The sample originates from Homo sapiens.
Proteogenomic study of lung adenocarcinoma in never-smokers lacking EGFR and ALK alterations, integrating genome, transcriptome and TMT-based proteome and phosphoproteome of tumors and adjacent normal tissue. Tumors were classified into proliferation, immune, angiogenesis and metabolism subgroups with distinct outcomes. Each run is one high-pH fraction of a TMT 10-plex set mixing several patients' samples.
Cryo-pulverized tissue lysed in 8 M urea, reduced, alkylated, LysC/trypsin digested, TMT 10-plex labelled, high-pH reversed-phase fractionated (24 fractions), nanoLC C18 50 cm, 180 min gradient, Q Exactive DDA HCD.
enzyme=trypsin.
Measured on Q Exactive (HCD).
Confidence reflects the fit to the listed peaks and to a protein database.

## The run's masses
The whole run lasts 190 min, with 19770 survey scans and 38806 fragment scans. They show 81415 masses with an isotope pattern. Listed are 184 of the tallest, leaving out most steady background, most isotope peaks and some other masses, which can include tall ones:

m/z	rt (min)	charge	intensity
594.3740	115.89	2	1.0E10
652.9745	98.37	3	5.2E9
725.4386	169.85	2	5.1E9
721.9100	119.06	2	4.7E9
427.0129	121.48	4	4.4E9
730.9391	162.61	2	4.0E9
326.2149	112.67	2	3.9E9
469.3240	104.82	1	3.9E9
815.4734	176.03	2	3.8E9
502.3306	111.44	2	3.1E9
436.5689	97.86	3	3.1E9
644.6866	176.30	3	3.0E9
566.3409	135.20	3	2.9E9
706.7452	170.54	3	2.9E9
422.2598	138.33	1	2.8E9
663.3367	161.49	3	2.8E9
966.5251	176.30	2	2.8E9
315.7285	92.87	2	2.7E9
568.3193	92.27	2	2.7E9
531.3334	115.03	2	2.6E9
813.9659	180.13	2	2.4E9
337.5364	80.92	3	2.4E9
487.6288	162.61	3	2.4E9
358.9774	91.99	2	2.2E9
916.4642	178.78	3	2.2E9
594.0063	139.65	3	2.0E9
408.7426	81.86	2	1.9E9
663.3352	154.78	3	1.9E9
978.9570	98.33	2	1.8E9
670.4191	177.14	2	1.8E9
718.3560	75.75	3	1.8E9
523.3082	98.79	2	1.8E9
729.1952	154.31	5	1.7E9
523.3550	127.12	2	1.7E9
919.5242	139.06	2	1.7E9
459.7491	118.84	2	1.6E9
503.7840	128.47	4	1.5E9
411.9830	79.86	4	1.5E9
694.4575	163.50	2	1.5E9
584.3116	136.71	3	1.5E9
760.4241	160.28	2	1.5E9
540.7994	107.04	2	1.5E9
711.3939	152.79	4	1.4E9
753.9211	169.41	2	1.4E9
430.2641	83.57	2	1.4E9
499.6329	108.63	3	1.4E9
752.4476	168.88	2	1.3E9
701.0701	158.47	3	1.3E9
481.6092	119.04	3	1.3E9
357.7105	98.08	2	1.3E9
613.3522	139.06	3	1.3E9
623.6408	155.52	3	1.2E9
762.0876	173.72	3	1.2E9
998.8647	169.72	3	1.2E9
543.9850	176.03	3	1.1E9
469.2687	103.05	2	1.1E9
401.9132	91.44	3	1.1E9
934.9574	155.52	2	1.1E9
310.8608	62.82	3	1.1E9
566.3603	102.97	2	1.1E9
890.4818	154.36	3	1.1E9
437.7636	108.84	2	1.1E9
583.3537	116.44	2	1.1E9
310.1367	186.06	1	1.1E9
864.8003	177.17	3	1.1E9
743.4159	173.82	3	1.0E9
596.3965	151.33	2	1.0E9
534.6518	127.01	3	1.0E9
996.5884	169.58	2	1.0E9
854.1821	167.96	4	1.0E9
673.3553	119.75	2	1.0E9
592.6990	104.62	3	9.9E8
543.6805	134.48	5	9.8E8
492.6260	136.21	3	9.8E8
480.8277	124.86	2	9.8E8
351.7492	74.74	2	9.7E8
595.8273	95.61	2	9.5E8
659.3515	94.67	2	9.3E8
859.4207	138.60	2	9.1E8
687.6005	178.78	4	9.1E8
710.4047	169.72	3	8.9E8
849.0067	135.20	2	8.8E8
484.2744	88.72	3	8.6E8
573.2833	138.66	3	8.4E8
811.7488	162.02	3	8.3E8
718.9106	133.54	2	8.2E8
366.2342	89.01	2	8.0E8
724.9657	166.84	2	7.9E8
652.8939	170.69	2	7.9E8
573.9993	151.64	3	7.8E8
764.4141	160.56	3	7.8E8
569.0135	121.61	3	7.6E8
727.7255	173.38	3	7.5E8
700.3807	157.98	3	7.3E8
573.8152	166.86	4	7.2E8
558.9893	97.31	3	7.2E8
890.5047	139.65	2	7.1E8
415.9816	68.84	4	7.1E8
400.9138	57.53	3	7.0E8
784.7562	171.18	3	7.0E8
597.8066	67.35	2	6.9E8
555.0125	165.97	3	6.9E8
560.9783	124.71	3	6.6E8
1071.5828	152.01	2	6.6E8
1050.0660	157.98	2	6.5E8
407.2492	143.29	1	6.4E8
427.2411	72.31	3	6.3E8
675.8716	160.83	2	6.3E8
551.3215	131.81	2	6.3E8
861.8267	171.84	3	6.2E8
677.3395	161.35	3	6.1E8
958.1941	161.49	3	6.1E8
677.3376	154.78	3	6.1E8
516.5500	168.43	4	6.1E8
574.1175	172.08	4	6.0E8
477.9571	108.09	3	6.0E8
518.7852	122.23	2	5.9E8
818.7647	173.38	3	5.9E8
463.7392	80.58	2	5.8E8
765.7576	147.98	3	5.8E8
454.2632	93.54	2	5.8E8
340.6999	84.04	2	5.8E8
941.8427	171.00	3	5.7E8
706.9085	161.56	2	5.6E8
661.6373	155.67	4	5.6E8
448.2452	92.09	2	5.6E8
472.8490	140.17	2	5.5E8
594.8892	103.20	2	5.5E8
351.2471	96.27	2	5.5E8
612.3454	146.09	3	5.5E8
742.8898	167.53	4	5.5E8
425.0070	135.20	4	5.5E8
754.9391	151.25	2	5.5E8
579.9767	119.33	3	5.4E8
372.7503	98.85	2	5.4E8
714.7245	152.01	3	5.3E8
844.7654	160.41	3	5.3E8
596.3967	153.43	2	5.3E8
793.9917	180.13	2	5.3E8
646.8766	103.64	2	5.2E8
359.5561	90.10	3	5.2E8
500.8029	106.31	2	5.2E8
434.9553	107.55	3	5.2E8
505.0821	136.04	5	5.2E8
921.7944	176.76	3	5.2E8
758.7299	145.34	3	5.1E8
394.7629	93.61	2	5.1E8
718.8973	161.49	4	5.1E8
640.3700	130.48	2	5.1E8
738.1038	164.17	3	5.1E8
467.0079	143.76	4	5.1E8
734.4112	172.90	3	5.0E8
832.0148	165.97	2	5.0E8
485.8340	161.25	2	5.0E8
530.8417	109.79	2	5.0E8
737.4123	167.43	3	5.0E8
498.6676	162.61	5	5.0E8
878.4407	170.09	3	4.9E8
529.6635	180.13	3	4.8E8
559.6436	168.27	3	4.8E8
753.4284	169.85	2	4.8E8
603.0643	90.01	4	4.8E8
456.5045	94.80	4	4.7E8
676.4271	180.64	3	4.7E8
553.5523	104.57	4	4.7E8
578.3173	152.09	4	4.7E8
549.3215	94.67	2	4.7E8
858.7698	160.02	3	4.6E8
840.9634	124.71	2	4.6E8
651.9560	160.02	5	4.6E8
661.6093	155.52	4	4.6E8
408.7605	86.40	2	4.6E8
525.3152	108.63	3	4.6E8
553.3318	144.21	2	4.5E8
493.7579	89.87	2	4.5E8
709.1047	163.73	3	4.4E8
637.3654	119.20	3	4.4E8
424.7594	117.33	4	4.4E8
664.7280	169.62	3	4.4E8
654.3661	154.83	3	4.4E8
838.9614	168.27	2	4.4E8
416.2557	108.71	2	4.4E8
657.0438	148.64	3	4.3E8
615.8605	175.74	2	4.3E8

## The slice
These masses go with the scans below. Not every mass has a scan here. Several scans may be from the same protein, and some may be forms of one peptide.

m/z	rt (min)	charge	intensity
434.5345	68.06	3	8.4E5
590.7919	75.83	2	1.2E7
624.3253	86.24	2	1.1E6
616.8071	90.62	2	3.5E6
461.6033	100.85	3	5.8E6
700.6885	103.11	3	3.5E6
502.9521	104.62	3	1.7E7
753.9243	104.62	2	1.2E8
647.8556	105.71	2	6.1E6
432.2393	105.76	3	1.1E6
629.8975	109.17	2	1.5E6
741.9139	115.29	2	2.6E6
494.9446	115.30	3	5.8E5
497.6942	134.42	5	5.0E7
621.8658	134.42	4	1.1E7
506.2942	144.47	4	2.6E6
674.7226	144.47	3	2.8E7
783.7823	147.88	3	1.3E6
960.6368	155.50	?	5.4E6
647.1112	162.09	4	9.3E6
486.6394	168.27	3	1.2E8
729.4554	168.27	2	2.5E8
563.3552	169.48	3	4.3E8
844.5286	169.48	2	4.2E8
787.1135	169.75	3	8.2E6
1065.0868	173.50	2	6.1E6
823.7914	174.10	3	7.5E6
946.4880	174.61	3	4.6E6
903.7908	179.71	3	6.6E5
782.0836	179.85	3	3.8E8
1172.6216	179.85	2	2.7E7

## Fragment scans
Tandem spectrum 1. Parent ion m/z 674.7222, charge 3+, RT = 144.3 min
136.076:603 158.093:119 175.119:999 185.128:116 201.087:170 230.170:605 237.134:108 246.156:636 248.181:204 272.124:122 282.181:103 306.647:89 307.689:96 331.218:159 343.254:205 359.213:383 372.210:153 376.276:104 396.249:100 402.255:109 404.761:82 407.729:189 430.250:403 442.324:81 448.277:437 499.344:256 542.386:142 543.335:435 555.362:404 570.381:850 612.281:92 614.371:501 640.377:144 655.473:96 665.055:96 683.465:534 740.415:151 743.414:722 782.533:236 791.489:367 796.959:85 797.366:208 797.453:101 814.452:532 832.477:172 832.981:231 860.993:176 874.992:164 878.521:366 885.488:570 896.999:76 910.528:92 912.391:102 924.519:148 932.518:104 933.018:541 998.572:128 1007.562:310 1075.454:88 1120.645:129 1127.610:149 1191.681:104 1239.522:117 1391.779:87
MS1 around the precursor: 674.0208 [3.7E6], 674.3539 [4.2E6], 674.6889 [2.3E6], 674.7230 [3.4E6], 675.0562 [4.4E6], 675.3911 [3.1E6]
Call: (+229.16)-EALAEAALESPRPALVR, 0.99
From: Na(+)/H(+) exchange regulatory cofactor NHE-RF1 (NHERF1, O14745)
Peak annotations: 175.119 y1, 743.414 b5, 230.170 cleaved tag, 885.488 b7, 814.452 b6, 614.371 b4, 448.277 y8^2+, 543.335 b3, 555.362 y5, 430.250 b2, 359.213 b1, 791.489 y7-NH3, 878.521 y8-NH3, 1007.562 y9-NH3, 832.981 y16^2+ 13C, 832.477 y16^2+, 201.087 internal AE, 874.992 b15^2+, 331.218 a1, 740.415 y14^2+, 1127.610 b9, 924.519 b16^2+, 640.377 y12^2+, 1120.645 y10-NH3, 998.572 b8, 272.124 internal AEA, 158.093 y1-NH3, 185.128 internal AL, 402.255 a2, 1191.681 y11-NH3, 282.181 internal PAL, 797.453 y15^2+ 13C, 396.249 y7-NH3^2+, 796.959 y15^2+, 404.761 y7^2+

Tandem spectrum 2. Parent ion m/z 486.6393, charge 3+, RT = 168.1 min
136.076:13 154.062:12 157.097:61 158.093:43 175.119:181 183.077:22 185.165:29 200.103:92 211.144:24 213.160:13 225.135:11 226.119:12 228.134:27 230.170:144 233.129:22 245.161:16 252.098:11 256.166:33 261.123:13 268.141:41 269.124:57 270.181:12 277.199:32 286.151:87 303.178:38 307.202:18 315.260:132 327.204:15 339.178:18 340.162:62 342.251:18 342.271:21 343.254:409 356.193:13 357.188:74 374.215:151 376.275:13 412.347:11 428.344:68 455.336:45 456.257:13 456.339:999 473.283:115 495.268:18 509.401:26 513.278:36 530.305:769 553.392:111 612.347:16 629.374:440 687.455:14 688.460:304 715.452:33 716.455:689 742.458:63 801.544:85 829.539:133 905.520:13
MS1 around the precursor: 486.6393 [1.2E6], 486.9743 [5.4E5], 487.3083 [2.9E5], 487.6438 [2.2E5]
Call: (+229.16)-LLPYIVGVAQR, 0.99
From: Collagen alpha-3(VI) chain (COL6A3, P12111)
Peak annotations: 456.339 b2, 530.305 y5, 716.455 b4, 629.374 y6, 343.254 b1, 688.460 a4, 175.119 y1, 374.215 y3, 230.170 cleaved tag, 829.539 b5, 315.260 a1, 473.283 y4, 553.392 b3, 200.103 internal AQ, 286.151 y2-NH3, 801.544 a5, 357.188 y3-NH3, 428.344 a2, 742.458 y7, 157.097 internal VG, 158.093 y1-NH3, 303.178 y2, 513.278 y5-NH3, 256.166 internal VGV, 185.165 internal IV-CO, 228.134 internal GVA, 211.144 internal LP, 233.129 internal PY-CO, 612.347 y6-NH3, 327.204 internal VGVA, 456.257 y4-NH3, 136.076 immonium Y, 213.160 internal IV, 261.123 internal PY, 356.193 internal GVAQ, 905.520 y8, 270.181 internal IVG

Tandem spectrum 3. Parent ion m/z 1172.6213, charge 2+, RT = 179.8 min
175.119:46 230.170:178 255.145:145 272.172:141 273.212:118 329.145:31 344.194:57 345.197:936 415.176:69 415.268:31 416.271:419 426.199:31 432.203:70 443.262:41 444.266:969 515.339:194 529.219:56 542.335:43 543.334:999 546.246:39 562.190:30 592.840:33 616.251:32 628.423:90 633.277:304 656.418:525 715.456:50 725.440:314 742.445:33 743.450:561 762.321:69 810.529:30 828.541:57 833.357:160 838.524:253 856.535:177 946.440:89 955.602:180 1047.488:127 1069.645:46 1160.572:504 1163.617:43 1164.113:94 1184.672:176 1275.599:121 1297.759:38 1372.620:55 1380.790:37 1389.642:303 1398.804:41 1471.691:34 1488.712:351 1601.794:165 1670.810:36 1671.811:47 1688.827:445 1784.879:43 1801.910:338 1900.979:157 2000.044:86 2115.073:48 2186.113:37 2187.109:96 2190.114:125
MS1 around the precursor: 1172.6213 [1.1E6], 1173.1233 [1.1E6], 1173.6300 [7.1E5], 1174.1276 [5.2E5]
Call: (+229.16)-DVVLSIVNDLTIAESNC(+57.02)PR, 0.99
From: Collagen alpha-3(VI) chain (COL6A3, P12111)
Peak annotations: 543.334 b3, 444.266 b2, 345.197 b1, 743.450 b5, 656.418 b4, 1160.572 y10, 1688.827 y15, 416.271 a2, 1488.712 y13, 1801.910 y16, 725.440 b5-H2O, 633.277 y5, 1389.642 y12, 838.524 b6-H2O, 515.339 a3, 955.602 b7, 230.170 cleaved tag, 856.535 b6, 1184.672 b9, 1601.794 y14, 833.357 y7, 1900.979 y17, 255.145 y2-NH3, 272.172 y2, 1047.488 y9, 1275.599 y11, 1164.113 prec-NH3^2+, 628.423 a4, 946.440 y8, 2000.044 y18, 432.203 y3, 415.176 y3-NH3, 762.321 y6, 828.541 a6, 529.219 y4-NH3, 1372.620 y12-NH3, 715.456 a5, 1671.811 y15-NH3, 175.119 y1, 1069.645 b8, 1163.617 prec-H2O^2+, 1784.879 y16-NH3, 1398.804 b11, 546.246 y4, 1297.759 b10, 1380.790 b11-H2O, 1670.810 y15-H2O, 1471.691 y13-NH3, 616.251 y5-NH3, 329.145 internal VND

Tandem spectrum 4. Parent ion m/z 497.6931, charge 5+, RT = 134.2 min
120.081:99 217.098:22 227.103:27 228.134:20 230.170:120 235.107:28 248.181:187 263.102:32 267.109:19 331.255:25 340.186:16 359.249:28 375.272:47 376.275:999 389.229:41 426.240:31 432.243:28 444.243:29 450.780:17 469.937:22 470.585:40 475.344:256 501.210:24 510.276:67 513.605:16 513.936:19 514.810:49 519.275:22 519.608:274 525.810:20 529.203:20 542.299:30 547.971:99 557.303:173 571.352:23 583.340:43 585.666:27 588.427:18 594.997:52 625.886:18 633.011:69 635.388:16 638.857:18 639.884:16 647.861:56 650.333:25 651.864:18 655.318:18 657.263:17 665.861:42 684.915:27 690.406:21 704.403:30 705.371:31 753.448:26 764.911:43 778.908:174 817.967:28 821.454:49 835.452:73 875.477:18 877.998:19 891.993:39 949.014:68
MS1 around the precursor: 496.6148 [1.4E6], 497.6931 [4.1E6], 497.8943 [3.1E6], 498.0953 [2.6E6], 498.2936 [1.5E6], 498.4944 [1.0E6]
Call: (+229.16)-FDEHQSK(+229.16)PEILNLVK(+229.16), 0.95
From: Collagen alpha-3(VI) chain (COL6A3, P12111)
Peak annotations: 376.275 y1, 519.608 b9^3+, 475.344 y2, 778.908 b9^2+, 557.303 b10^3+, 230.170 cleaved tag, 120.081 immonium F, 835.452 b10^2+, 633.011 b12^3+, 949.014 b12^2+, 594.997 b11^3+, 665.861 b7^2+, 891.993 b11^2+, 444.243 b7^3+, 359.249 y1-NH3, 227.103 internal PE, 228.134 internal LN, 267.109 internal EH, 588.427 y3, 340.186 internal PEI

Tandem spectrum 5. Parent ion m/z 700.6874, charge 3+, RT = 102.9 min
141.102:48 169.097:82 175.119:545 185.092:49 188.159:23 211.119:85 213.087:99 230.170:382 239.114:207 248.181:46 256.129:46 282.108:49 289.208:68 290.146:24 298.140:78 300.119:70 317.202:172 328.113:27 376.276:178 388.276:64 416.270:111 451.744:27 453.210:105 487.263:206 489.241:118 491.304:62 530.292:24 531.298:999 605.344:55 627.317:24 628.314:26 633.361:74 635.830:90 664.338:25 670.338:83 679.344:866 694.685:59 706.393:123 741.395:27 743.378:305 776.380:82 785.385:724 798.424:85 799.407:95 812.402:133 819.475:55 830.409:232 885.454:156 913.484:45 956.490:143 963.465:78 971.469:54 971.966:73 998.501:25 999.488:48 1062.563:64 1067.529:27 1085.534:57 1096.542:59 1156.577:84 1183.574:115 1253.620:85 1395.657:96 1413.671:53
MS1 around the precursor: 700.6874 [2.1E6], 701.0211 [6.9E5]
Call: (+229.16)-SVDPDSPAEASGLRAQDR, 0.99
From: Na(+)/H(+) exchange regulatory cofactor NHE-RF1 (NHERF1, O14745)
Peak annotations: 531.298 b3, 679.344 y13^2+, 785.385 y15^2+, 175.119 y1, 230.170 cleaved tag, 743.378 b5, 830.409 b6, 487.263 y9^2+, 317.202 b1, 885.454 y8-NH3, 956.490 y9-NH3, 812.402 b6-H2O, 489.241 y4, 416.270 b2, 213.087 internal DP, 635.830 y12^2+, 1253.620 y12-NH3, 798.424 y7-NH3, 1156.577 y11-NH3, 670.338 y13-H2O^2+, 776.380 y15-H2O^2+, 169.097 internal PA, 963.465 b17^2+, 298.140 internal PAE, 300.119 internal PDS, 289.208 a1, 388.276 a2, 694.685 prec-H2O^3+, 1085.534 y10-NH3, 282.108 internal PDS-H2O, 185.092 internal SP, 141.102 internal PA-CO, 256.129 internal SPA, 328.113 internal DPD, 741.395 y6-NH3, 451.744 y8^2+, 628.314 y5-NH3, 998.501 b8, 627.317 y12-NH3^2+, 290.146 y2

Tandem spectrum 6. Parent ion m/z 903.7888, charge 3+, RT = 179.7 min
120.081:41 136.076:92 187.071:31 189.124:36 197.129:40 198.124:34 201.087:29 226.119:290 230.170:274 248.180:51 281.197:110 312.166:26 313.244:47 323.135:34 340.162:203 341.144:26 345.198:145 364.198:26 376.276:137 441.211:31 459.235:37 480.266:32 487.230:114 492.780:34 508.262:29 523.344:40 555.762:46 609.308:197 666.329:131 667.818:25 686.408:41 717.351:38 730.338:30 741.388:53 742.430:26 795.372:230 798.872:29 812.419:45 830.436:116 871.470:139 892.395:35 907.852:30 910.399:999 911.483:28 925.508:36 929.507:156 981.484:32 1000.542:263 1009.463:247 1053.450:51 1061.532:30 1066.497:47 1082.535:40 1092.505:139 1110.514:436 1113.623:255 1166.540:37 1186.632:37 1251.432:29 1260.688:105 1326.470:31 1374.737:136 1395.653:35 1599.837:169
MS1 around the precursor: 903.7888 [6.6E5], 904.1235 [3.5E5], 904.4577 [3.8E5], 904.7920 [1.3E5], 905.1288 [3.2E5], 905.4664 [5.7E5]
Call: (+229.16)-DYTGEDVTPQNFLAVLRGDAEAV, 0.99
From: Legumain (LGMN, Q99538)
Peak annotations: 910.399 b6, 1110.514 b8, 226.119 internal PQ, 230.170 cleaved tag, 1000.542 y10, 1113.623 y11, 1009.463 b7, 795.372 b5, 340.162 internal PQN, 609.308 b3, 1599.837 y15, 929.507 y9, 345.198 b1, 1092.505 b8-H2O, 1374.737 y13, 666.329 b4, 830.436 y8, 487.230 internal PQNF, 1260.688 y12, 136.076 immonium Y, 812.419 y8-H2O, 120.081 immonium F, 717.351 y7, 189.124 y2, 892.395 b6-H2O, 198.124 internal PQ-CO, 480.266 a2, 441.211 internal TPQN, 187.071 internal GE, 201.087 internal AE, 508.262 b2

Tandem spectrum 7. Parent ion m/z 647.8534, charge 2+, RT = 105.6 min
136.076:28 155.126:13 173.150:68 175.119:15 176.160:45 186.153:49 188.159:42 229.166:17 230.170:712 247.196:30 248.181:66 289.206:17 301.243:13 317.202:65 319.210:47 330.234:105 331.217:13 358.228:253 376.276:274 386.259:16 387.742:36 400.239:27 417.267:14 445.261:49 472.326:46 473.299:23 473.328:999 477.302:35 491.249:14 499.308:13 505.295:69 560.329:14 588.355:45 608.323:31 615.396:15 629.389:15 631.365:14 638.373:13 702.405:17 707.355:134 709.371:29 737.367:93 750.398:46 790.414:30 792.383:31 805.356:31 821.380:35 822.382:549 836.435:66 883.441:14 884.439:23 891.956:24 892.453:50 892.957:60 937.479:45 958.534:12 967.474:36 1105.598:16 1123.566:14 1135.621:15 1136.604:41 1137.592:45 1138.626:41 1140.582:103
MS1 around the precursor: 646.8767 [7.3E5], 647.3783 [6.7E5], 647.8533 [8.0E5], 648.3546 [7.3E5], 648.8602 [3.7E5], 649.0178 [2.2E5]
Call: (+229.16)-QFSDDPK(+229.16), 0.95
From: Collagen alpha-3(VI) chain (COL6A3, P12111)
Peak annotations: 473.328 y2, 230.170 cleaved tag, 822.382 b5, 376.276 y1, 358.228 b1, 707.355 b4, 330.234 a1, 505.295 b2, 937.479 y6, 588.355 y3, 477.302 a2, 805.356 b5-NH3, 790.414 y5

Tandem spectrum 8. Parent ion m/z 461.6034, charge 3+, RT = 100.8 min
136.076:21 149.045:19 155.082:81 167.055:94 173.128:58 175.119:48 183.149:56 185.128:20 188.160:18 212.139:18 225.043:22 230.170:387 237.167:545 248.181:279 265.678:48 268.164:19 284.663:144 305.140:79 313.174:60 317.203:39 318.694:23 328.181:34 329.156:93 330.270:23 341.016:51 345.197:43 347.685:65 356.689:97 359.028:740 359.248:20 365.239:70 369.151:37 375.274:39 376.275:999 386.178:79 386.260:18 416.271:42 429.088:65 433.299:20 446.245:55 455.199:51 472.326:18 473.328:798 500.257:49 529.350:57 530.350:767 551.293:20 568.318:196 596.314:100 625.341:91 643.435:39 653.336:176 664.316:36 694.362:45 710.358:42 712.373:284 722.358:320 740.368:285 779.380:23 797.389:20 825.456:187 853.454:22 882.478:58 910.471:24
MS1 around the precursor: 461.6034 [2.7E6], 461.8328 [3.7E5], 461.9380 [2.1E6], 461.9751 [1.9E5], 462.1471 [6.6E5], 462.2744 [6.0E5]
Call: GDRGPIGSIGPK(+229.16), 0.99
From: Collagen alpha-3(VI) chain (COL6A3, P12111)
Peak annotations: 376.275 y1, 473.328 y2, 530.350 y3, 237.167 y2^2+, 230.170 cleaved tag, 722.358 b8-H2O, 740.368 b8, 712.373 a8, 568.318 a6, 825.456 a9, 653.336 b7, 596.314 b6, 329.156 b3, 625.341 a7, 155.082 internal GP, 386.178 b4, 882.478 a10, 265.678 y3^2+, 643.435 y4, 369.151 b4-NH3, 910.471 b10, 853.454 b9, 359.248 y1-NH3, 268.164 internal GPI

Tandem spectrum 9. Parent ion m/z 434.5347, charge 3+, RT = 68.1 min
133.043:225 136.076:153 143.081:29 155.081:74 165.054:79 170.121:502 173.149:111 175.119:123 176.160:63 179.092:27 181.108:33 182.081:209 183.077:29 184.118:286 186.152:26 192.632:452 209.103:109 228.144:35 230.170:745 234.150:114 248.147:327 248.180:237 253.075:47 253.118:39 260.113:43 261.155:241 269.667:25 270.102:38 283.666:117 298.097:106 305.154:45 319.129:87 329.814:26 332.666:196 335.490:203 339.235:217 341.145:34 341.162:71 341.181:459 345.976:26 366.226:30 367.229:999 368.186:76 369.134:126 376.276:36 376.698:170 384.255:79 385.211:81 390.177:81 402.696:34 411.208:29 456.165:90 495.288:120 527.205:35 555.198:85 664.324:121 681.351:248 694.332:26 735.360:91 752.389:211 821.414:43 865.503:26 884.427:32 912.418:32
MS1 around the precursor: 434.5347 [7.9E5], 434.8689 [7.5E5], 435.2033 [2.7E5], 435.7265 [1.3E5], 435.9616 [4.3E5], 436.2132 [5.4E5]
Call: (+229.16)-HQADAC(+57.02)HAY, 0.99
From: Legumain (LGMN, Q99538)
Peak annotations: 367.229 b1, 230.170 cleaved tag, 341.181 b4^2+, 248.147 b2^2+, 184.118 b1^2+, 681.351 b4, 133.043 immonium C(cam), 339.235 a1, 752.389 b5, 182.081 y1, 332.666 b4-NH3^2+, 376.698 b5^2+, 136.076 immonium Y, 369.134 internal AC(+57.02)H, 664.324 b4-NH3, 495.288 b2, 283.666 b3^2+, 209.103 internal HA, 298.097 internal C(+57.02)H, 735.360 b5-NH3, 390.177 y3, 368.186 b5-NH3^2+, 253.118 y2, 270.102 internal C(+57.02)H-CO, 181.108 internal HA-CO, 912.418 b6, 884.427 a6

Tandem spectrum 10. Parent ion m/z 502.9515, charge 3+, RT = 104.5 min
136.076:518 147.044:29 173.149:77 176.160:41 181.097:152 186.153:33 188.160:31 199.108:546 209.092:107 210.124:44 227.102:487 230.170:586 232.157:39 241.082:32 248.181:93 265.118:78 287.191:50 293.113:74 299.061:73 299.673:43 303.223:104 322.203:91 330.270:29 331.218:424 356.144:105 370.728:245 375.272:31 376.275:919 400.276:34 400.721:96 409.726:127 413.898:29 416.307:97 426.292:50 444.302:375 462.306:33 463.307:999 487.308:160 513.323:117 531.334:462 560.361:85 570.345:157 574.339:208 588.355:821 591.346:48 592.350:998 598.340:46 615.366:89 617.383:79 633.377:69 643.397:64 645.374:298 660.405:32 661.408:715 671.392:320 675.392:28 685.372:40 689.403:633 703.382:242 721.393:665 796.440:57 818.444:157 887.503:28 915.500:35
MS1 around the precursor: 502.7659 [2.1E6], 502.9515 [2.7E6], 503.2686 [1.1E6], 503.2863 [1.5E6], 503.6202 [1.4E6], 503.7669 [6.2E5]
Call: (+229.16)-TLSGTPEESK(+229.16), 0.99
From: a variant or close relative of Collagen alpha-3(VI) chain (COL6A3, P12111)
Peak annotations: 463.307 y2, 592.350 y3, 376.275 y1, 588.355 b4, 661.408 a5, 721.393 y4, 689.403 b5, 230.170 cleaved tag, 199.108 internal TP, 227.102 internal PE, 531.334 b3, 331.218 b1, 444.302 b2, 671.392 b5-H2O, 703.382 y4-H2O, 574.339 y3-H2O, 570.345 b4-H2O, 818.444 y5, 181.097 internal TP-H2O, 409.726 y5^2+, 513.323 b3-H2O, 209.092 internal PE-H2O, 356.144 internal PEE, 303.223 a1, 416.307 a2, 400.721 y5-H2O^2+, 560.361 a4, 426.292 b2-H2O, 232.157 y2^2+, 915.500 b7, 887.503 a7

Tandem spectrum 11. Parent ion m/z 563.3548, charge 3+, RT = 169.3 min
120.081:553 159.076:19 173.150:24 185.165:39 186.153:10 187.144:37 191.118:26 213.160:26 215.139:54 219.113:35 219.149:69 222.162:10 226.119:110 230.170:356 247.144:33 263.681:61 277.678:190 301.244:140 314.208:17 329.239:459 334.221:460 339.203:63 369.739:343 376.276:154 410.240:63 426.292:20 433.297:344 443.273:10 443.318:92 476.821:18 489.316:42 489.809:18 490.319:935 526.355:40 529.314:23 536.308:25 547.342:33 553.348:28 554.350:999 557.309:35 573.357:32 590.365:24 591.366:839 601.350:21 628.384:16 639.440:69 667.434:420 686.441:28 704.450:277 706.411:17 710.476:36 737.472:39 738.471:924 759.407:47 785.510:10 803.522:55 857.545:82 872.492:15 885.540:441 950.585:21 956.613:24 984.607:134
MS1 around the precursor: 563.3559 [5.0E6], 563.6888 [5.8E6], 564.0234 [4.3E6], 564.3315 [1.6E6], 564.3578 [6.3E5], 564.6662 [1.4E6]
Call: (+229.16)-VPQIAFVITGGK(+229.16), 0.99
From: Collagen alpha-3(VI) chain (COL6A3, P12111)
Peak annotations: 554.350 b3, 490.319 y3, 738.471 b5, 591.366 y4, 120.081 immonium F, 329.239 b1, 885.540 b6, 667.434 b4, 230.170 cleaved tag, 433.297 y2, 704.450 y5, 376.276 y1, 301.244 a1, 984.607 b7, 226.119 internal PQ, 857.545 a6, 639.440 a4, 219.149 internal FV-CO, 339.203 internal PQI, 410.240 internal PQIA, 803.522 y6, 215.139 internal IT, 526.355 a3, 185.165 internal VI-CO, 187.144 internal IT-CO, 710.476 a5, 219.113 internal AF, 557.309 internal PQIAF, 247.144 internal FV, 573.357 y4-H2O, 686.441 y5-H2O, 191.118 internal AF-CO, 213.160 internal VI, 956.613 a7, 950.585 y7, 426.292 b2, 159.076 internal TG, 314.208 internal VIT, 785.510 y6-H2O

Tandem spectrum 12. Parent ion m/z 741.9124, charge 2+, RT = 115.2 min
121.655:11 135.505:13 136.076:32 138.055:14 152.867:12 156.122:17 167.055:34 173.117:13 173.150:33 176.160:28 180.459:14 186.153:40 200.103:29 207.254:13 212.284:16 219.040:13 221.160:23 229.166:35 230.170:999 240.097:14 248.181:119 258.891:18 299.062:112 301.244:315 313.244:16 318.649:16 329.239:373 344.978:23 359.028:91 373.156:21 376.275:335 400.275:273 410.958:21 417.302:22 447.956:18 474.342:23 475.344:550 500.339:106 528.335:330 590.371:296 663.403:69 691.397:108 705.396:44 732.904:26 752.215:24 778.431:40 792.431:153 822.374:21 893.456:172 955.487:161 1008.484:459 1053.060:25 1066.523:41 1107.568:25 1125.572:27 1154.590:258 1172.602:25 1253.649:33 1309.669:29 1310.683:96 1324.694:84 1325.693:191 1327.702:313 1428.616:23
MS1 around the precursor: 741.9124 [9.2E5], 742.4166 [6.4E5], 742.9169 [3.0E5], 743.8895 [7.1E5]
Call: (+229.16)-VAQYSDDVK(+229.16), 0.99
From: Collagen alpha-3(VI) chain (COL6A3, P12111)
Peak annotations: 230.170 cleaved tag, 475.344 y2, 1008.484 b7, 329.239 b1, 376.275 y1, 528.335 b3, 301.244 a1, 590.371 y3, 400.275 b2, 1154.590 y8, 893.456 b6, 955.487 y6, 792.431 y5, 691.397 b4, 500.339 a3, 663.403 a4, 705.396 y4, 1066.523 y7-NH3, 778.431 b5, 136.076 immonium Y, 200.103 internal AQ, 732.904 prec-H2O^2+

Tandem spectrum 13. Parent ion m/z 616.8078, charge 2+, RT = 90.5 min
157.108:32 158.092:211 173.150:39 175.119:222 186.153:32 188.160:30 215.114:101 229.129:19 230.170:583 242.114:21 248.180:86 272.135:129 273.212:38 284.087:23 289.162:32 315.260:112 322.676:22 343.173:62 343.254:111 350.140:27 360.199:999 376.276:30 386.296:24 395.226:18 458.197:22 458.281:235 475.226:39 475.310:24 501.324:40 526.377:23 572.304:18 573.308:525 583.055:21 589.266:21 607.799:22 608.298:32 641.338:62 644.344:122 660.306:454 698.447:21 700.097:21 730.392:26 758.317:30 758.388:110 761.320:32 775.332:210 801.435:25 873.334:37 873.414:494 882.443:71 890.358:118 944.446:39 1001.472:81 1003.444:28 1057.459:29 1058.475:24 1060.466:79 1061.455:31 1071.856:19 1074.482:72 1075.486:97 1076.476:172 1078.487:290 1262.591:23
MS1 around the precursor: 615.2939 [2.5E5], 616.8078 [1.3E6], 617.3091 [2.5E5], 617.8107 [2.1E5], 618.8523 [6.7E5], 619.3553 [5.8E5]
Call: (+229.16)-LDDANDAGGR, 0.99
From: DNA topoisomerase 2-alpha (TOP2A, P11388)
Peak annotations: 360.199 y4, 230.170 cleaved tag, 573.308 b3, 873.414 b6, 660.306 y7, 458.281 b2, 175.119 y1, 158.092 y1-NH3, 775.332 y8, 272.135 y3-NH3, 644.344 b4, 890.358 y9, 315.260 a1, 343.254 b1, 758.388 b5, 215.114 y2-NH3, 1001.472 b8, 343.173 y4-NH3, 944.446 b7, 475.226 y5, 873.334 y9-NH3, 608.298 prec-NH3^2+, 289.162 y3, 157.108 y1-H2O, 730.392 a5, 458.197 y5-NH3, 607.799 prec-H2O^2+, 589.266 y6

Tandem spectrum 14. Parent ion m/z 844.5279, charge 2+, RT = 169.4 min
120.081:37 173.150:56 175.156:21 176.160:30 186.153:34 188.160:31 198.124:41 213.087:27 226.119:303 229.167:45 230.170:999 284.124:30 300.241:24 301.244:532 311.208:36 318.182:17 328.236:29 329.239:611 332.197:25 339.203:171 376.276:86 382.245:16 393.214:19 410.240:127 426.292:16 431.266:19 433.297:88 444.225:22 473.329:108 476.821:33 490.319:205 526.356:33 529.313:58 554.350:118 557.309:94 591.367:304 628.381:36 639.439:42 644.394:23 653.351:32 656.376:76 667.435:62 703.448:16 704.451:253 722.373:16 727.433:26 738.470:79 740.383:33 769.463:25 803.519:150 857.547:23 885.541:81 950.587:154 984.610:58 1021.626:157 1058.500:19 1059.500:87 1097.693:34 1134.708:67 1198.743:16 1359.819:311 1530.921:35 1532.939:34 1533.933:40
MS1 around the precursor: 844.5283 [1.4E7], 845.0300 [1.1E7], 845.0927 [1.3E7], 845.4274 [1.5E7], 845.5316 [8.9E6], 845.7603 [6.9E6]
Same neutral mass as scan 11, in a different charge state and at about the same time. Shared peaks include that scan's b7, y1, y2, y3, y4, y5, y6 and y7.
Call: (+229.16)-VPQIAFVITGGK(+229.16), 0.99
From: Collagen alpha-3(VI) chain (COL6A3, P12111)
Peak annotations: 230.170 cleaved tag, 329.239 b1, 301.244 a1, 1359.819 y11, 591.367 y4, 226.119 internal PQ, 704.451 y5, 490.319 y3, 339.203 internal PQI, 1021.626 y8, 950.587 y7, 803.519 y6, 410.240 internal PQIA, 554.350 b3, 557.309 internal PQIAF, 433.297 y2, 376.276 y1, 885.541 b6, 738.470 b5, 656.376 internal PQIAFV, 1134.708 y9, 667.435 b4, 984.610 b7, 639.439 a4, 198.124 internal PQ-CO, 120.081 immonium F, 1097.693 b8, 526.356 a3, 332.197 internal IAF, 857.547 a6, 431.266 internal IAFV, 318.182 internal AFV, 1198.743 b9, 426.292 b2

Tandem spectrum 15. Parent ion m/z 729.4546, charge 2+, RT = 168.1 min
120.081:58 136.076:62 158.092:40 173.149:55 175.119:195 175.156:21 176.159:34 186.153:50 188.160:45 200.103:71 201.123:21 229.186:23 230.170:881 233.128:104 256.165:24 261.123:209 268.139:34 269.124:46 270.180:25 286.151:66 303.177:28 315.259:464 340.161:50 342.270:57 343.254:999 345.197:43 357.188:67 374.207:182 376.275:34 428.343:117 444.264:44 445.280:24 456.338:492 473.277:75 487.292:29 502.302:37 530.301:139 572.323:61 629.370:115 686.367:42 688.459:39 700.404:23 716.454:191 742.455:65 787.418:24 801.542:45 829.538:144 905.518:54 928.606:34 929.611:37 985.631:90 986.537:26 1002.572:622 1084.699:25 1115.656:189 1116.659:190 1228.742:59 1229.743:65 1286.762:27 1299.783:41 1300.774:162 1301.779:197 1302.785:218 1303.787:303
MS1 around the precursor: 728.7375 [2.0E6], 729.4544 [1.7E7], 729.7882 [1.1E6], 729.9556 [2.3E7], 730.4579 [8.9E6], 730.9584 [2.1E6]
Same neutral mass as scan 2, in a different charge state and at about the same time. Recurring here: scan 2's b4, b5, y1, y2, y5, y6, y7 and y8.
Call: (+229.16)-LLPYIVGVAQR, 0.99
From: Collagen alpha-3(VI) chain (COL6A3, P12111)
Peak annotations: 343.254 b1, 230.170 cleaved tag, 1002.572 y9, 456.338 b2, 315.259 a1, 261.123 internal PY, 175.119 y1, 716.454 b4, 1116.659 y10 13C, 1115.656 y10, 374.207 internal LPY, 829.538 b5, 530.301 y5, 428.343 a2, 629.370 y6, 233.128 internal PY-CO, 985.631 b7, 473.277 internal PYIV, 200.103 internal AQ, 357.188 y3-NH3, 286.151 y2-NH3, 742.455 y7, 136.076 immonium Y, 905.518 y8, 801.542 a5, 158.092 y1-NH3, 688.459 a4, 929.611 b6 13C, 928.606 b6, 487.292 internal LPYI, 303.177 y2, 1084.699 b8, 270.180 internal IVG, 256.165 internal VGV

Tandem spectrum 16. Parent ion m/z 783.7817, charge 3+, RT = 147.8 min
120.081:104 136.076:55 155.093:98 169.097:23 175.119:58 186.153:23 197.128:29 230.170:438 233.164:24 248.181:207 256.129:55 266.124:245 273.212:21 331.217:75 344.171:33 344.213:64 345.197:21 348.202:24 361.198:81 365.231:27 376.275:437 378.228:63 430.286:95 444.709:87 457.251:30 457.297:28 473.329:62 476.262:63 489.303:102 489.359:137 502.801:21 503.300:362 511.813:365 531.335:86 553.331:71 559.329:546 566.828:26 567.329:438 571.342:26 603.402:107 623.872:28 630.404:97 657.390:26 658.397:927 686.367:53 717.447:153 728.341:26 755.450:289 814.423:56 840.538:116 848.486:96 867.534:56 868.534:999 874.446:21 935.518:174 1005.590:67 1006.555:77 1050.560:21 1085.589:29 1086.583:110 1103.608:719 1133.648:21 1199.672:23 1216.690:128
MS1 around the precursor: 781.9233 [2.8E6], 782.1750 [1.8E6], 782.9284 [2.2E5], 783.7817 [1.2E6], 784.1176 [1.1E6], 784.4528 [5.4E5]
Call: (+229.16)-TVEVPIHQLPASMNNLK(+229.16), 0.99
From: Transmembrane protein with metallophosphoesterase domain (TMPPE, Q6ZT21)
Peak annotations: 868.534 b6, 658.397 b4, 1103.608 y8, 559.329 b3, 230.170 cleaved tag, 567.329 b8^2+, 376.275 y1, 503.300 b7^2+, 755.450 b5, 266.124 internal HQ, 935.518 y6, 717.447 y4, 489.359 y2, 1216.690 y9, 840.538 a6, 1086.583 y8-NH3, 603.402 y3, 630.404 a4, 848.486 y5, 430.286 b2, 531.335 a3, 1006.555 y7, 331.217 b1, 1005.590 b7, 476.262 internal PIHQ, 256.129 internal PAS, 1085.589 y8-H2O, 197.128 internal VP, 623.872 b9^2+, 348.202 internal PIH, 1199.672 y9-NH3, 169.097 internal PA, 1133.648 b8

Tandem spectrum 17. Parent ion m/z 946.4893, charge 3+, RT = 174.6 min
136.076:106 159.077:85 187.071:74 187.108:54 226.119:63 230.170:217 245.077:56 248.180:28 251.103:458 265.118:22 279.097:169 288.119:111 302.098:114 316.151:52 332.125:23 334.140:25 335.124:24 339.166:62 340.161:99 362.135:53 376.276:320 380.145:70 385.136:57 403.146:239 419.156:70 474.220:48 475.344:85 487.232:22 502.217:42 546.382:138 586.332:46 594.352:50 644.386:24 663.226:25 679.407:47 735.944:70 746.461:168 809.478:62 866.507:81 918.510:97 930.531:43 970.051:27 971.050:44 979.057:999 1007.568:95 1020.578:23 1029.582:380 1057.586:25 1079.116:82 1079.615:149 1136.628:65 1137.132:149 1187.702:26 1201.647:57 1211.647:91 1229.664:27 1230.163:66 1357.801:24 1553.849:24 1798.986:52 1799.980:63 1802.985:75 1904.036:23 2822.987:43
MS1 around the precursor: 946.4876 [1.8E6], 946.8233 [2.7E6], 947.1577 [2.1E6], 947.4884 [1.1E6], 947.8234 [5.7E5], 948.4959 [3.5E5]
Call: DYTGEDVTPQNFLAVLRGDAEAVK(+229.16), 0.99
From: Legumain (LGMN, Q99538)
Peak annotations: 979.057 y16^2+, 251.103 a2, 1029.582 y17^2+, 376.276 y1, 403.146 internal TGED, 230.170 cleaved tag, 279.097 b2, 746.461 y5, 1137.132 y19^2+ 13C, 1079.615 y18^2+ 13C, 546.382 y3, 302.098 internal GED, 288.119 internal TGE, 136.076 immonium Y, 340.161 internal PQN, 918.510 y7, 159.077 internal TG, 475.344 y2, 1079.116 y18^2+, 866.507 y14^2+, 187.071 internal GE, 380.145 b3, 735.944 y12^2+, 419.156 b4-H2O, 1230.163 y21^2+ 13C, 1136.628 y19^2+, 226.119 internal PQ, 809.478 y13^2+, 245.077 internal ED, 362.135 b3-H2O, 316.151 internal DVT, 594.352 y9^2+, 679.407 y11^2+, 930.531 y15^2+, 970.051 y16-H2O^2+, 1229.664 y21^2+, 1187.702 y9, 1057.586 y8-NH3, 663.226 b6-H2O, 1357.801 y11, 1020.578 y17-H2O^2+, 265.118 internal YT, 487.232 internal PQNF

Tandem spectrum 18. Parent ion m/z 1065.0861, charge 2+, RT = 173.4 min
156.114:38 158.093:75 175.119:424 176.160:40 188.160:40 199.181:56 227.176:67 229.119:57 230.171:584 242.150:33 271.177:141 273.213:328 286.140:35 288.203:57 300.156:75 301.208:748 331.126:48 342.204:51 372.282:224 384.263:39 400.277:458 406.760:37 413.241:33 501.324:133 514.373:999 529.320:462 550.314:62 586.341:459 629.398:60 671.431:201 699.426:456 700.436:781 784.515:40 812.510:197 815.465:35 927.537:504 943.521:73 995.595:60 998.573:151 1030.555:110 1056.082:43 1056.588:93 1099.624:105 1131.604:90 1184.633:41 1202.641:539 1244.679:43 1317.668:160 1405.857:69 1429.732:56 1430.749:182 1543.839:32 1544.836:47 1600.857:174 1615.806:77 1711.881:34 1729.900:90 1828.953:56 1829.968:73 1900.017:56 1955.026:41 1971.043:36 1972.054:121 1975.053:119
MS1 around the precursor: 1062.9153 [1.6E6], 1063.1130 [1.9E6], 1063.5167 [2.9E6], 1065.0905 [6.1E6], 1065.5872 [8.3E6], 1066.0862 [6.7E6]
Call: (+229.16)-AVEGLLDATSGADADLLLR, 0.99
From: CCR4-NOT transcription complex subunit 1 (CNOT1, A5YKK6)
Peak annotations: 514.373 y4, 700.436 y6, 301.208 b1, 230.171 cleaved tag, 1202.641 y12, 927.537 b7, 529.320 b3, 586.341 b4, 400.277 b2, 699.426 b5, 175.119 y1, 273.213 a1, 372.282 a2, 671.431 a5, 812.510 b6, 1430.749 y14, 1600.857 y16, 1317.668 y13, 998.573 b8, 271.177 y2-NH3, 501.324 a3, 1030.555 y10, 1099.624 b9, 1056.588 prec-H2O^2+ 13C, 1131.604 y11, 1729.900 y17, 1615.806 b15, 158.093 y1-NH3, 300.156 internal EGL, 943.521 y9, 227.176 internal LL, 629.398 y5, 288.203 y2, 229.119 internal VE, 1429.732 b13, 199.181 internal LL-CO, 342.204 internal LLD, 331.126 internal SGAD, 1544.836 y15 13C, 1056.082 prec-H2O^2+, 1184.633 y12-H2O, 784.515 a6, 384.263 y3-NH3, 286.140 internal VEG, 815.465 y7, 1711.881 y17-H2O, 413.241 internal EGLL, 1543.839 y15

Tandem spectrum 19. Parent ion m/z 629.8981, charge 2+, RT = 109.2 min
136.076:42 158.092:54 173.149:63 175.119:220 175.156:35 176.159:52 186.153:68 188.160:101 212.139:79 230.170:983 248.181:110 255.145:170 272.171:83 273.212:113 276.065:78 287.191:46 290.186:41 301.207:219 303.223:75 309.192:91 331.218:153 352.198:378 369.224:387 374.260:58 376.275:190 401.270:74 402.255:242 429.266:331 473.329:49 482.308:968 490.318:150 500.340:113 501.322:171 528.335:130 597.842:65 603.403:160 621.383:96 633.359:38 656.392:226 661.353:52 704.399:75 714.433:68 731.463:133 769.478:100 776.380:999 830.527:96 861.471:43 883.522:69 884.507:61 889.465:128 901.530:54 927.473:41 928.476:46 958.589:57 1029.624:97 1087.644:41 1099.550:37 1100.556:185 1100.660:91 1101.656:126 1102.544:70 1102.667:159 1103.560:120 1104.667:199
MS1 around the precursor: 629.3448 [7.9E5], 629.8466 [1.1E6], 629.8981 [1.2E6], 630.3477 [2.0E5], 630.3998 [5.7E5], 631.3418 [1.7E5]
Call: (+229.16)-AQVQLNK(+229.16), 0.99
From: DNA topoisomerase 2-alpha (TOP2A, P11388)
Peak annotations: 230.170 cleaved tag, 429.266 b2, 656.392 b4, 301.207 b1, 376.275 y1, 603.403 y3, 490.318 y2, 731.463 y4, 528.335 b3, 500.340 a3, 273.212 a1, 769.478 b5, 621.383 prec-NH3^2+, 830.527 y5, 401.270 a2, 883.522 b6, 714.433 y4-NH3, 958.589 y6
Another precursor seems to contribute: (+229.16)-TAVC(+57.02)DIPPR (2+, m/z 629.35): 175.119 y1, 272.171 y2, 369.224 y3, 402.255 b2, 482.308 y4, 501.322 b3, 661.353 b4, 776.380 b5, 889.465 b6, 927.473 y8

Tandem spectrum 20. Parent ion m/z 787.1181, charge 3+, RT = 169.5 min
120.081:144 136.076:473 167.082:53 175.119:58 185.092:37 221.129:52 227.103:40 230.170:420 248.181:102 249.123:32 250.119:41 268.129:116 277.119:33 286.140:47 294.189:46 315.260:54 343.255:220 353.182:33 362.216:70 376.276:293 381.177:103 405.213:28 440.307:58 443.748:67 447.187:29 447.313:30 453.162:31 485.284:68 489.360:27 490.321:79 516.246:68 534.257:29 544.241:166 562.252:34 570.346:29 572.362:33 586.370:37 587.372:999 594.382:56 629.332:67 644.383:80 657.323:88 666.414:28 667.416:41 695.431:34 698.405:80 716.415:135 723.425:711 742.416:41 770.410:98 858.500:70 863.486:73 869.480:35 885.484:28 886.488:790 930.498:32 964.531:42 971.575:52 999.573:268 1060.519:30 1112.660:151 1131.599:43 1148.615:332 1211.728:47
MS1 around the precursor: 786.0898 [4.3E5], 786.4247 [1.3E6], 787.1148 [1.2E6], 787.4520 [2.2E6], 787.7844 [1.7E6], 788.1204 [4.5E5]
Call: (+229.16)-LPPGEYILVPSTFEPNK(+229.16), 0.99
From: Calpain-2 catalytic subunit (CAPN2, P17655)
Peak annotations: 587.372 y3, 886.488 b6, 723.425 b5, 136.076 immonium Y, 230.170 cleaved tag, 1148.615 y8, 376.276 y1, 999.573 b7, 343.255 b1, 544.241 internal PPGEY, 1112.660 b8, 120.081 immonium F, 716.415 y4, 268.129 internal PST-H2O, 381.177 internal PPGE, 657.323 internal PPGEYI, 698.405 y4-H2O, 490.321 y2, 863.486 y5, 440.307 b2, 594.382 b4, 315.260 a1, 167.082 internal PS-H2O, 971.575 a7, 221.129 internal TF-CO, 1211.728 b9, 286.140 internal PST, 294.189 y3^2+, 1131.599 y8-NH3, 964.531 y6, 227.103 internal EP, 185.092 internal PS, 695.431 a5, 562.252 internal PSTFE, 277.119 internal FE, 249.123 internal TF, 570.346 y3-NH3, 447.187 internal PGEY

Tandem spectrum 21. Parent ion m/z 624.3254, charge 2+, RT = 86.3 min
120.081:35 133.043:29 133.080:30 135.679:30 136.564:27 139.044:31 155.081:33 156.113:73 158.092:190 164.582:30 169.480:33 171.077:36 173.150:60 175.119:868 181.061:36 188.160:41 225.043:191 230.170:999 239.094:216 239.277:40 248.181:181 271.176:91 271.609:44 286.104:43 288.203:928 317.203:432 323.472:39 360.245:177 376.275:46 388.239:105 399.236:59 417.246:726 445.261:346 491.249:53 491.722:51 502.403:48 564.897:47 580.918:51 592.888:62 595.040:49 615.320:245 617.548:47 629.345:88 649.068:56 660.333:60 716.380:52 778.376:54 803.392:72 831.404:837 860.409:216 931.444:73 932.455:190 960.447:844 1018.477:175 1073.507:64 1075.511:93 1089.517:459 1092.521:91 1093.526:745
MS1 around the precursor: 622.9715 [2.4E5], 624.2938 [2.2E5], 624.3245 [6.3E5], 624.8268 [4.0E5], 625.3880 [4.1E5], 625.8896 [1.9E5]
Call: (+229.16)-SAGPSSDEIR, 0.99
From: Collagen alpha-3(VI) chain (COL6A3, P12111)
Peak annotations: 230.170 cleaved tag, 288.203 y2, 175.119 y1, 960.447 b8, 831.404 b7, 417.246 y3, 317.203 b1, 445.261 b3, 615.320 prec-H2O^2+, 860.409 y8, 158.092 y1-NH3, 932.455 a8, 360.245 a2, 388.239 b2, 271.176 y2-NH3, 629.345 b5, 931.444 y9, 803.392 y7, 399.236 y3-H2O, 716.380 b6, 155.081 internal GP

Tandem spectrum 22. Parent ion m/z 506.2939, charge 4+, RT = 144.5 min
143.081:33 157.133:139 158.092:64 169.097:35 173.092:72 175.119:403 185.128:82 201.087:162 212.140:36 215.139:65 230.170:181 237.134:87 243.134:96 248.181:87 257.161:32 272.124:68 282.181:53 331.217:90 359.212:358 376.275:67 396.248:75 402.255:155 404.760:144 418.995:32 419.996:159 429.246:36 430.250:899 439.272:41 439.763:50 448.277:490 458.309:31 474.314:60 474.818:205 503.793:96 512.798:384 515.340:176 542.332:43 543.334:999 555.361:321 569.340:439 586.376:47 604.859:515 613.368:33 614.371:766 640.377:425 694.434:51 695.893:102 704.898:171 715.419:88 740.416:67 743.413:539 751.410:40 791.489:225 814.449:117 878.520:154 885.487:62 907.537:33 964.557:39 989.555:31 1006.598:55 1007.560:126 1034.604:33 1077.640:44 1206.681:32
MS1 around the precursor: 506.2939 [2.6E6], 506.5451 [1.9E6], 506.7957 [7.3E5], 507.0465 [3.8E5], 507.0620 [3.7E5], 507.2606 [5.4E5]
Same neutral mass as scan 1, in a different charge state and at about the same time. The peaks in common include scan 1's b6, b7, y1, y5, y7^2+, y8^2+, y12^2+ and y14^2+.
Call: (+229.16)-EALAEAALESPRPALVR, 0.99
From: Na(+)/H(+) exchange regulatory cofactor NHE-RF1 (NHERF1, O14745)
Peak annotations: 543.334 b3, 430.250 b2, 614.371 b4, 743.413 b5, 604.859 y11^2+, 448.277 y8^2+, 569.340 y10^2+, 640.377 y12^2+, 175.119 y1, 512.798 y9^2+, 359.212 b1, 555.361 y5, 791.489 y7-NH3, 230.170 cleaved tag, 515.340 a3, 704.898 y13^2+, 201.087 internal AE, 402.255 a2, 878.520 y8-NH3, 404.760 y7^2+, 157.133 internal AL-CO, 1007.560 y9-NH3, 814.449 b6, 695.893 y13-H2O^2+, 243.134 internal LE, 503.793 y9-H2O^2+, 331.217 a1, 715.419 a5, 185.128 internal AL, 396.248 y7-NH3^2+, 173.092 internal AE-CO, 272.124 internal AEA, 740.416 y14^2+, 215.139 internal LE-CO, 158.092 y1-NH3, 885.487 b7, 282.181 internal PAL, 694.434 y6-NH3, 439.763 y8-NH3^2+, 586.376 a4, 439.272 y8-H2O^2+, 169.097 internal PA, 143.081 internal AA, 257.161 y2-NH3, 458.309 y4

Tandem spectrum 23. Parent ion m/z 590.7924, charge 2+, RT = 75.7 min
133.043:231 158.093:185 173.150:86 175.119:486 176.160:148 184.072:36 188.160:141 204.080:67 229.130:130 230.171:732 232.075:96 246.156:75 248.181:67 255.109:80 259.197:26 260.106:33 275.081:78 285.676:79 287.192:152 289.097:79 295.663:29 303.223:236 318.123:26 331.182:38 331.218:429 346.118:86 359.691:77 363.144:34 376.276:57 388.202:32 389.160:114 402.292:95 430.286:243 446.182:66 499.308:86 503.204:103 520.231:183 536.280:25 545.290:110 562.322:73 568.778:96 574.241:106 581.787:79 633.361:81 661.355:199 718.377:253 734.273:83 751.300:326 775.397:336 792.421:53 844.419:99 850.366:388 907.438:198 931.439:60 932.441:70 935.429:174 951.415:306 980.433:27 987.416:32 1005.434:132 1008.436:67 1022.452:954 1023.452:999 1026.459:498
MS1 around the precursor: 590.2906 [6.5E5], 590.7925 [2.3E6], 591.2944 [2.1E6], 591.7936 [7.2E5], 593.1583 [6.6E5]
Call: (+229.16)-TVC(+57.02)AGGC(+57.02)AR, 0.99
From: Receptor tyrosine-protein kinase erbB-2 (ERBB2, P04626)
Peak annotations: 230.171 cleaved tag, 175.119 y1, 331.218 b1, 850.366 y8, 775.397 b6, 751.300 y7, 718.377 b5, 430.286 b2, 303.223 a1, 133.043 immonium C(cam), 661.355 b4, 907.438 a7, 158.093 y1-NH3, 520.231 y5, 935.429 b7, 229.130 y2-NH3, 389.160 y3-NH3, 574.241 y6-NH3, 503.204 y5-NH3, 232.075 internal C(+57.02)A, 402.292 a2, 346.118 internal C(+57.02)AGG, 734.273 y7-NH3, 633.361 a4, 289.097 internal C(+57.02)AG, 581.787 prec-H2O^2+, 275.081 internal GGC(+57.02), 246.156 y2, 562.322 a3, 204.080 internal C(+57.02)A-CO, 446.182 y4-NH3, 260.106 internal VC(+57.02)

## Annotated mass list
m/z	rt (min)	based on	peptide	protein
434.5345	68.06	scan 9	(+229.16)-HQADAC(+57.02)HAY	LGMN
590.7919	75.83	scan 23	(+229.16)-TVC(+57.02)AGGC(+57.02)AR	ERBB2
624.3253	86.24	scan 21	(+229.16)-SAGPSSDEIR	COL6A3
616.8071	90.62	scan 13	(+229.16)-LDDANDAGGR	TOP2A
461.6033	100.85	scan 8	GDRGPIGSIGPK(+229.16)	COL6A3
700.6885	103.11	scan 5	(+229.16)-SVDPDSPAEASGLRAQDR	NHERF1
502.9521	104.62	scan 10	(+229.16)-TLSGTPEESK(+229.16)	a variant or close relative of COL6A3
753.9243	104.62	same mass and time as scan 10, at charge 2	(+229.16)-TLSGTPEESK(+229.16)	a variant or close relative of COL6A3
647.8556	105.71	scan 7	(+229.16)-QFSDDPK(+229.16)	COL6A3
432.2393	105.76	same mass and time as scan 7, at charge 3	(+229.16)-QFSDDPK(+229.16)	COL6A3
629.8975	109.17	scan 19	(+229.16)-AQVQLNK(+229.16)	TOP2A
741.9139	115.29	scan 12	(+229.16)-VAQYSDDVK(+229.16)	COL6A3
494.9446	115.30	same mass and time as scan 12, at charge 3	(+229.16)-VAQYSDDVK(+229.16)	COL6A3
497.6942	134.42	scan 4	(+229.16)-FDEHQSK(+229.16)PEILNLVK(+229.16)	COL6A3
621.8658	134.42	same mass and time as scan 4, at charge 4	(+229.16)-FDEHQSK(+229.16)PEILNLVK(+229.16)	COL6A3
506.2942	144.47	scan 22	(+229.16)-EALAEAALESPRPALVR	NHERF1
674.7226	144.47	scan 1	(+229.16)-EALAEAALESPRPALVR	NHERF1
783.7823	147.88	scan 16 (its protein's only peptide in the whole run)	(+229.16)-TVEVPIHQLPASMNNLK(+229.16)	TMPPE (rests on one peptide)
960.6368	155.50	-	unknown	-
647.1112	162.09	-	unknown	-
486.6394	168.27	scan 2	(+229.16)-LLPYIVGVAQR	COL6A3
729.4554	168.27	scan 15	(+229.16)-LLPYIVGVAQR	COL6A3
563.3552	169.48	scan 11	(+229.16)-VPQIAFVITGGK(+229.16)	COL6A3
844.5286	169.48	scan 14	(+229.16)-VPQIAFVITGGK(+229.16)	COL6A3
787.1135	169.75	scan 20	(+229.16)-LPPGEYILVPSTFEPNK(+229.16)	CAPN2
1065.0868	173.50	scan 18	(+229.16)-AVEGLLDATSGADADLLLR	CNOT1
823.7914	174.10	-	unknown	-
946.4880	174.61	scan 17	DYTGEDVTPQNFLAVLRGDAEAVK(+229.16)	LGMN
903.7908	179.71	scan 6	(+229.16)-DYTGEDVTPQNFLAVLRGDAEAV	LGMN
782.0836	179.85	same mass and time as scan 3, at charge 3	(+229.16)-DVVLSIVNDLTIAESNC(+57.02)PR	COL6A3
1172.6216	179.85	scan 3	(+229.16)-DVVLSIVNDLTIAESNC(+57.02)PR	COL6A3

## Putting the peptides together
- Scans 1, 5 and 22: 2 peptides of Na(+)/H(+) exchange regulatory cofactor NHE-RF1 (NHERF1, O14745). These scans cover residues 181-198 and 271-287 of its 358 residues.
- Scans 2, 3, 4, 7, 8, 10, 11, 12, 14, 15 and 21: 9 peptides of Collagen alpha-3(VI) chain (COL6A3, P12111) or of its close relatives.
- Scans 6, 9 and 17: 3 peptides of Legumain (LGMN, Q99538). These scans cover residues 45-53 and 102-125 of its 433 residues.
- Scans 13 and 19: 2 peptides of DNA topoisomerase 2-alpha (TOP2A, P11388). These scans cover residues 419-425 and 441-450 of its 1531 residues.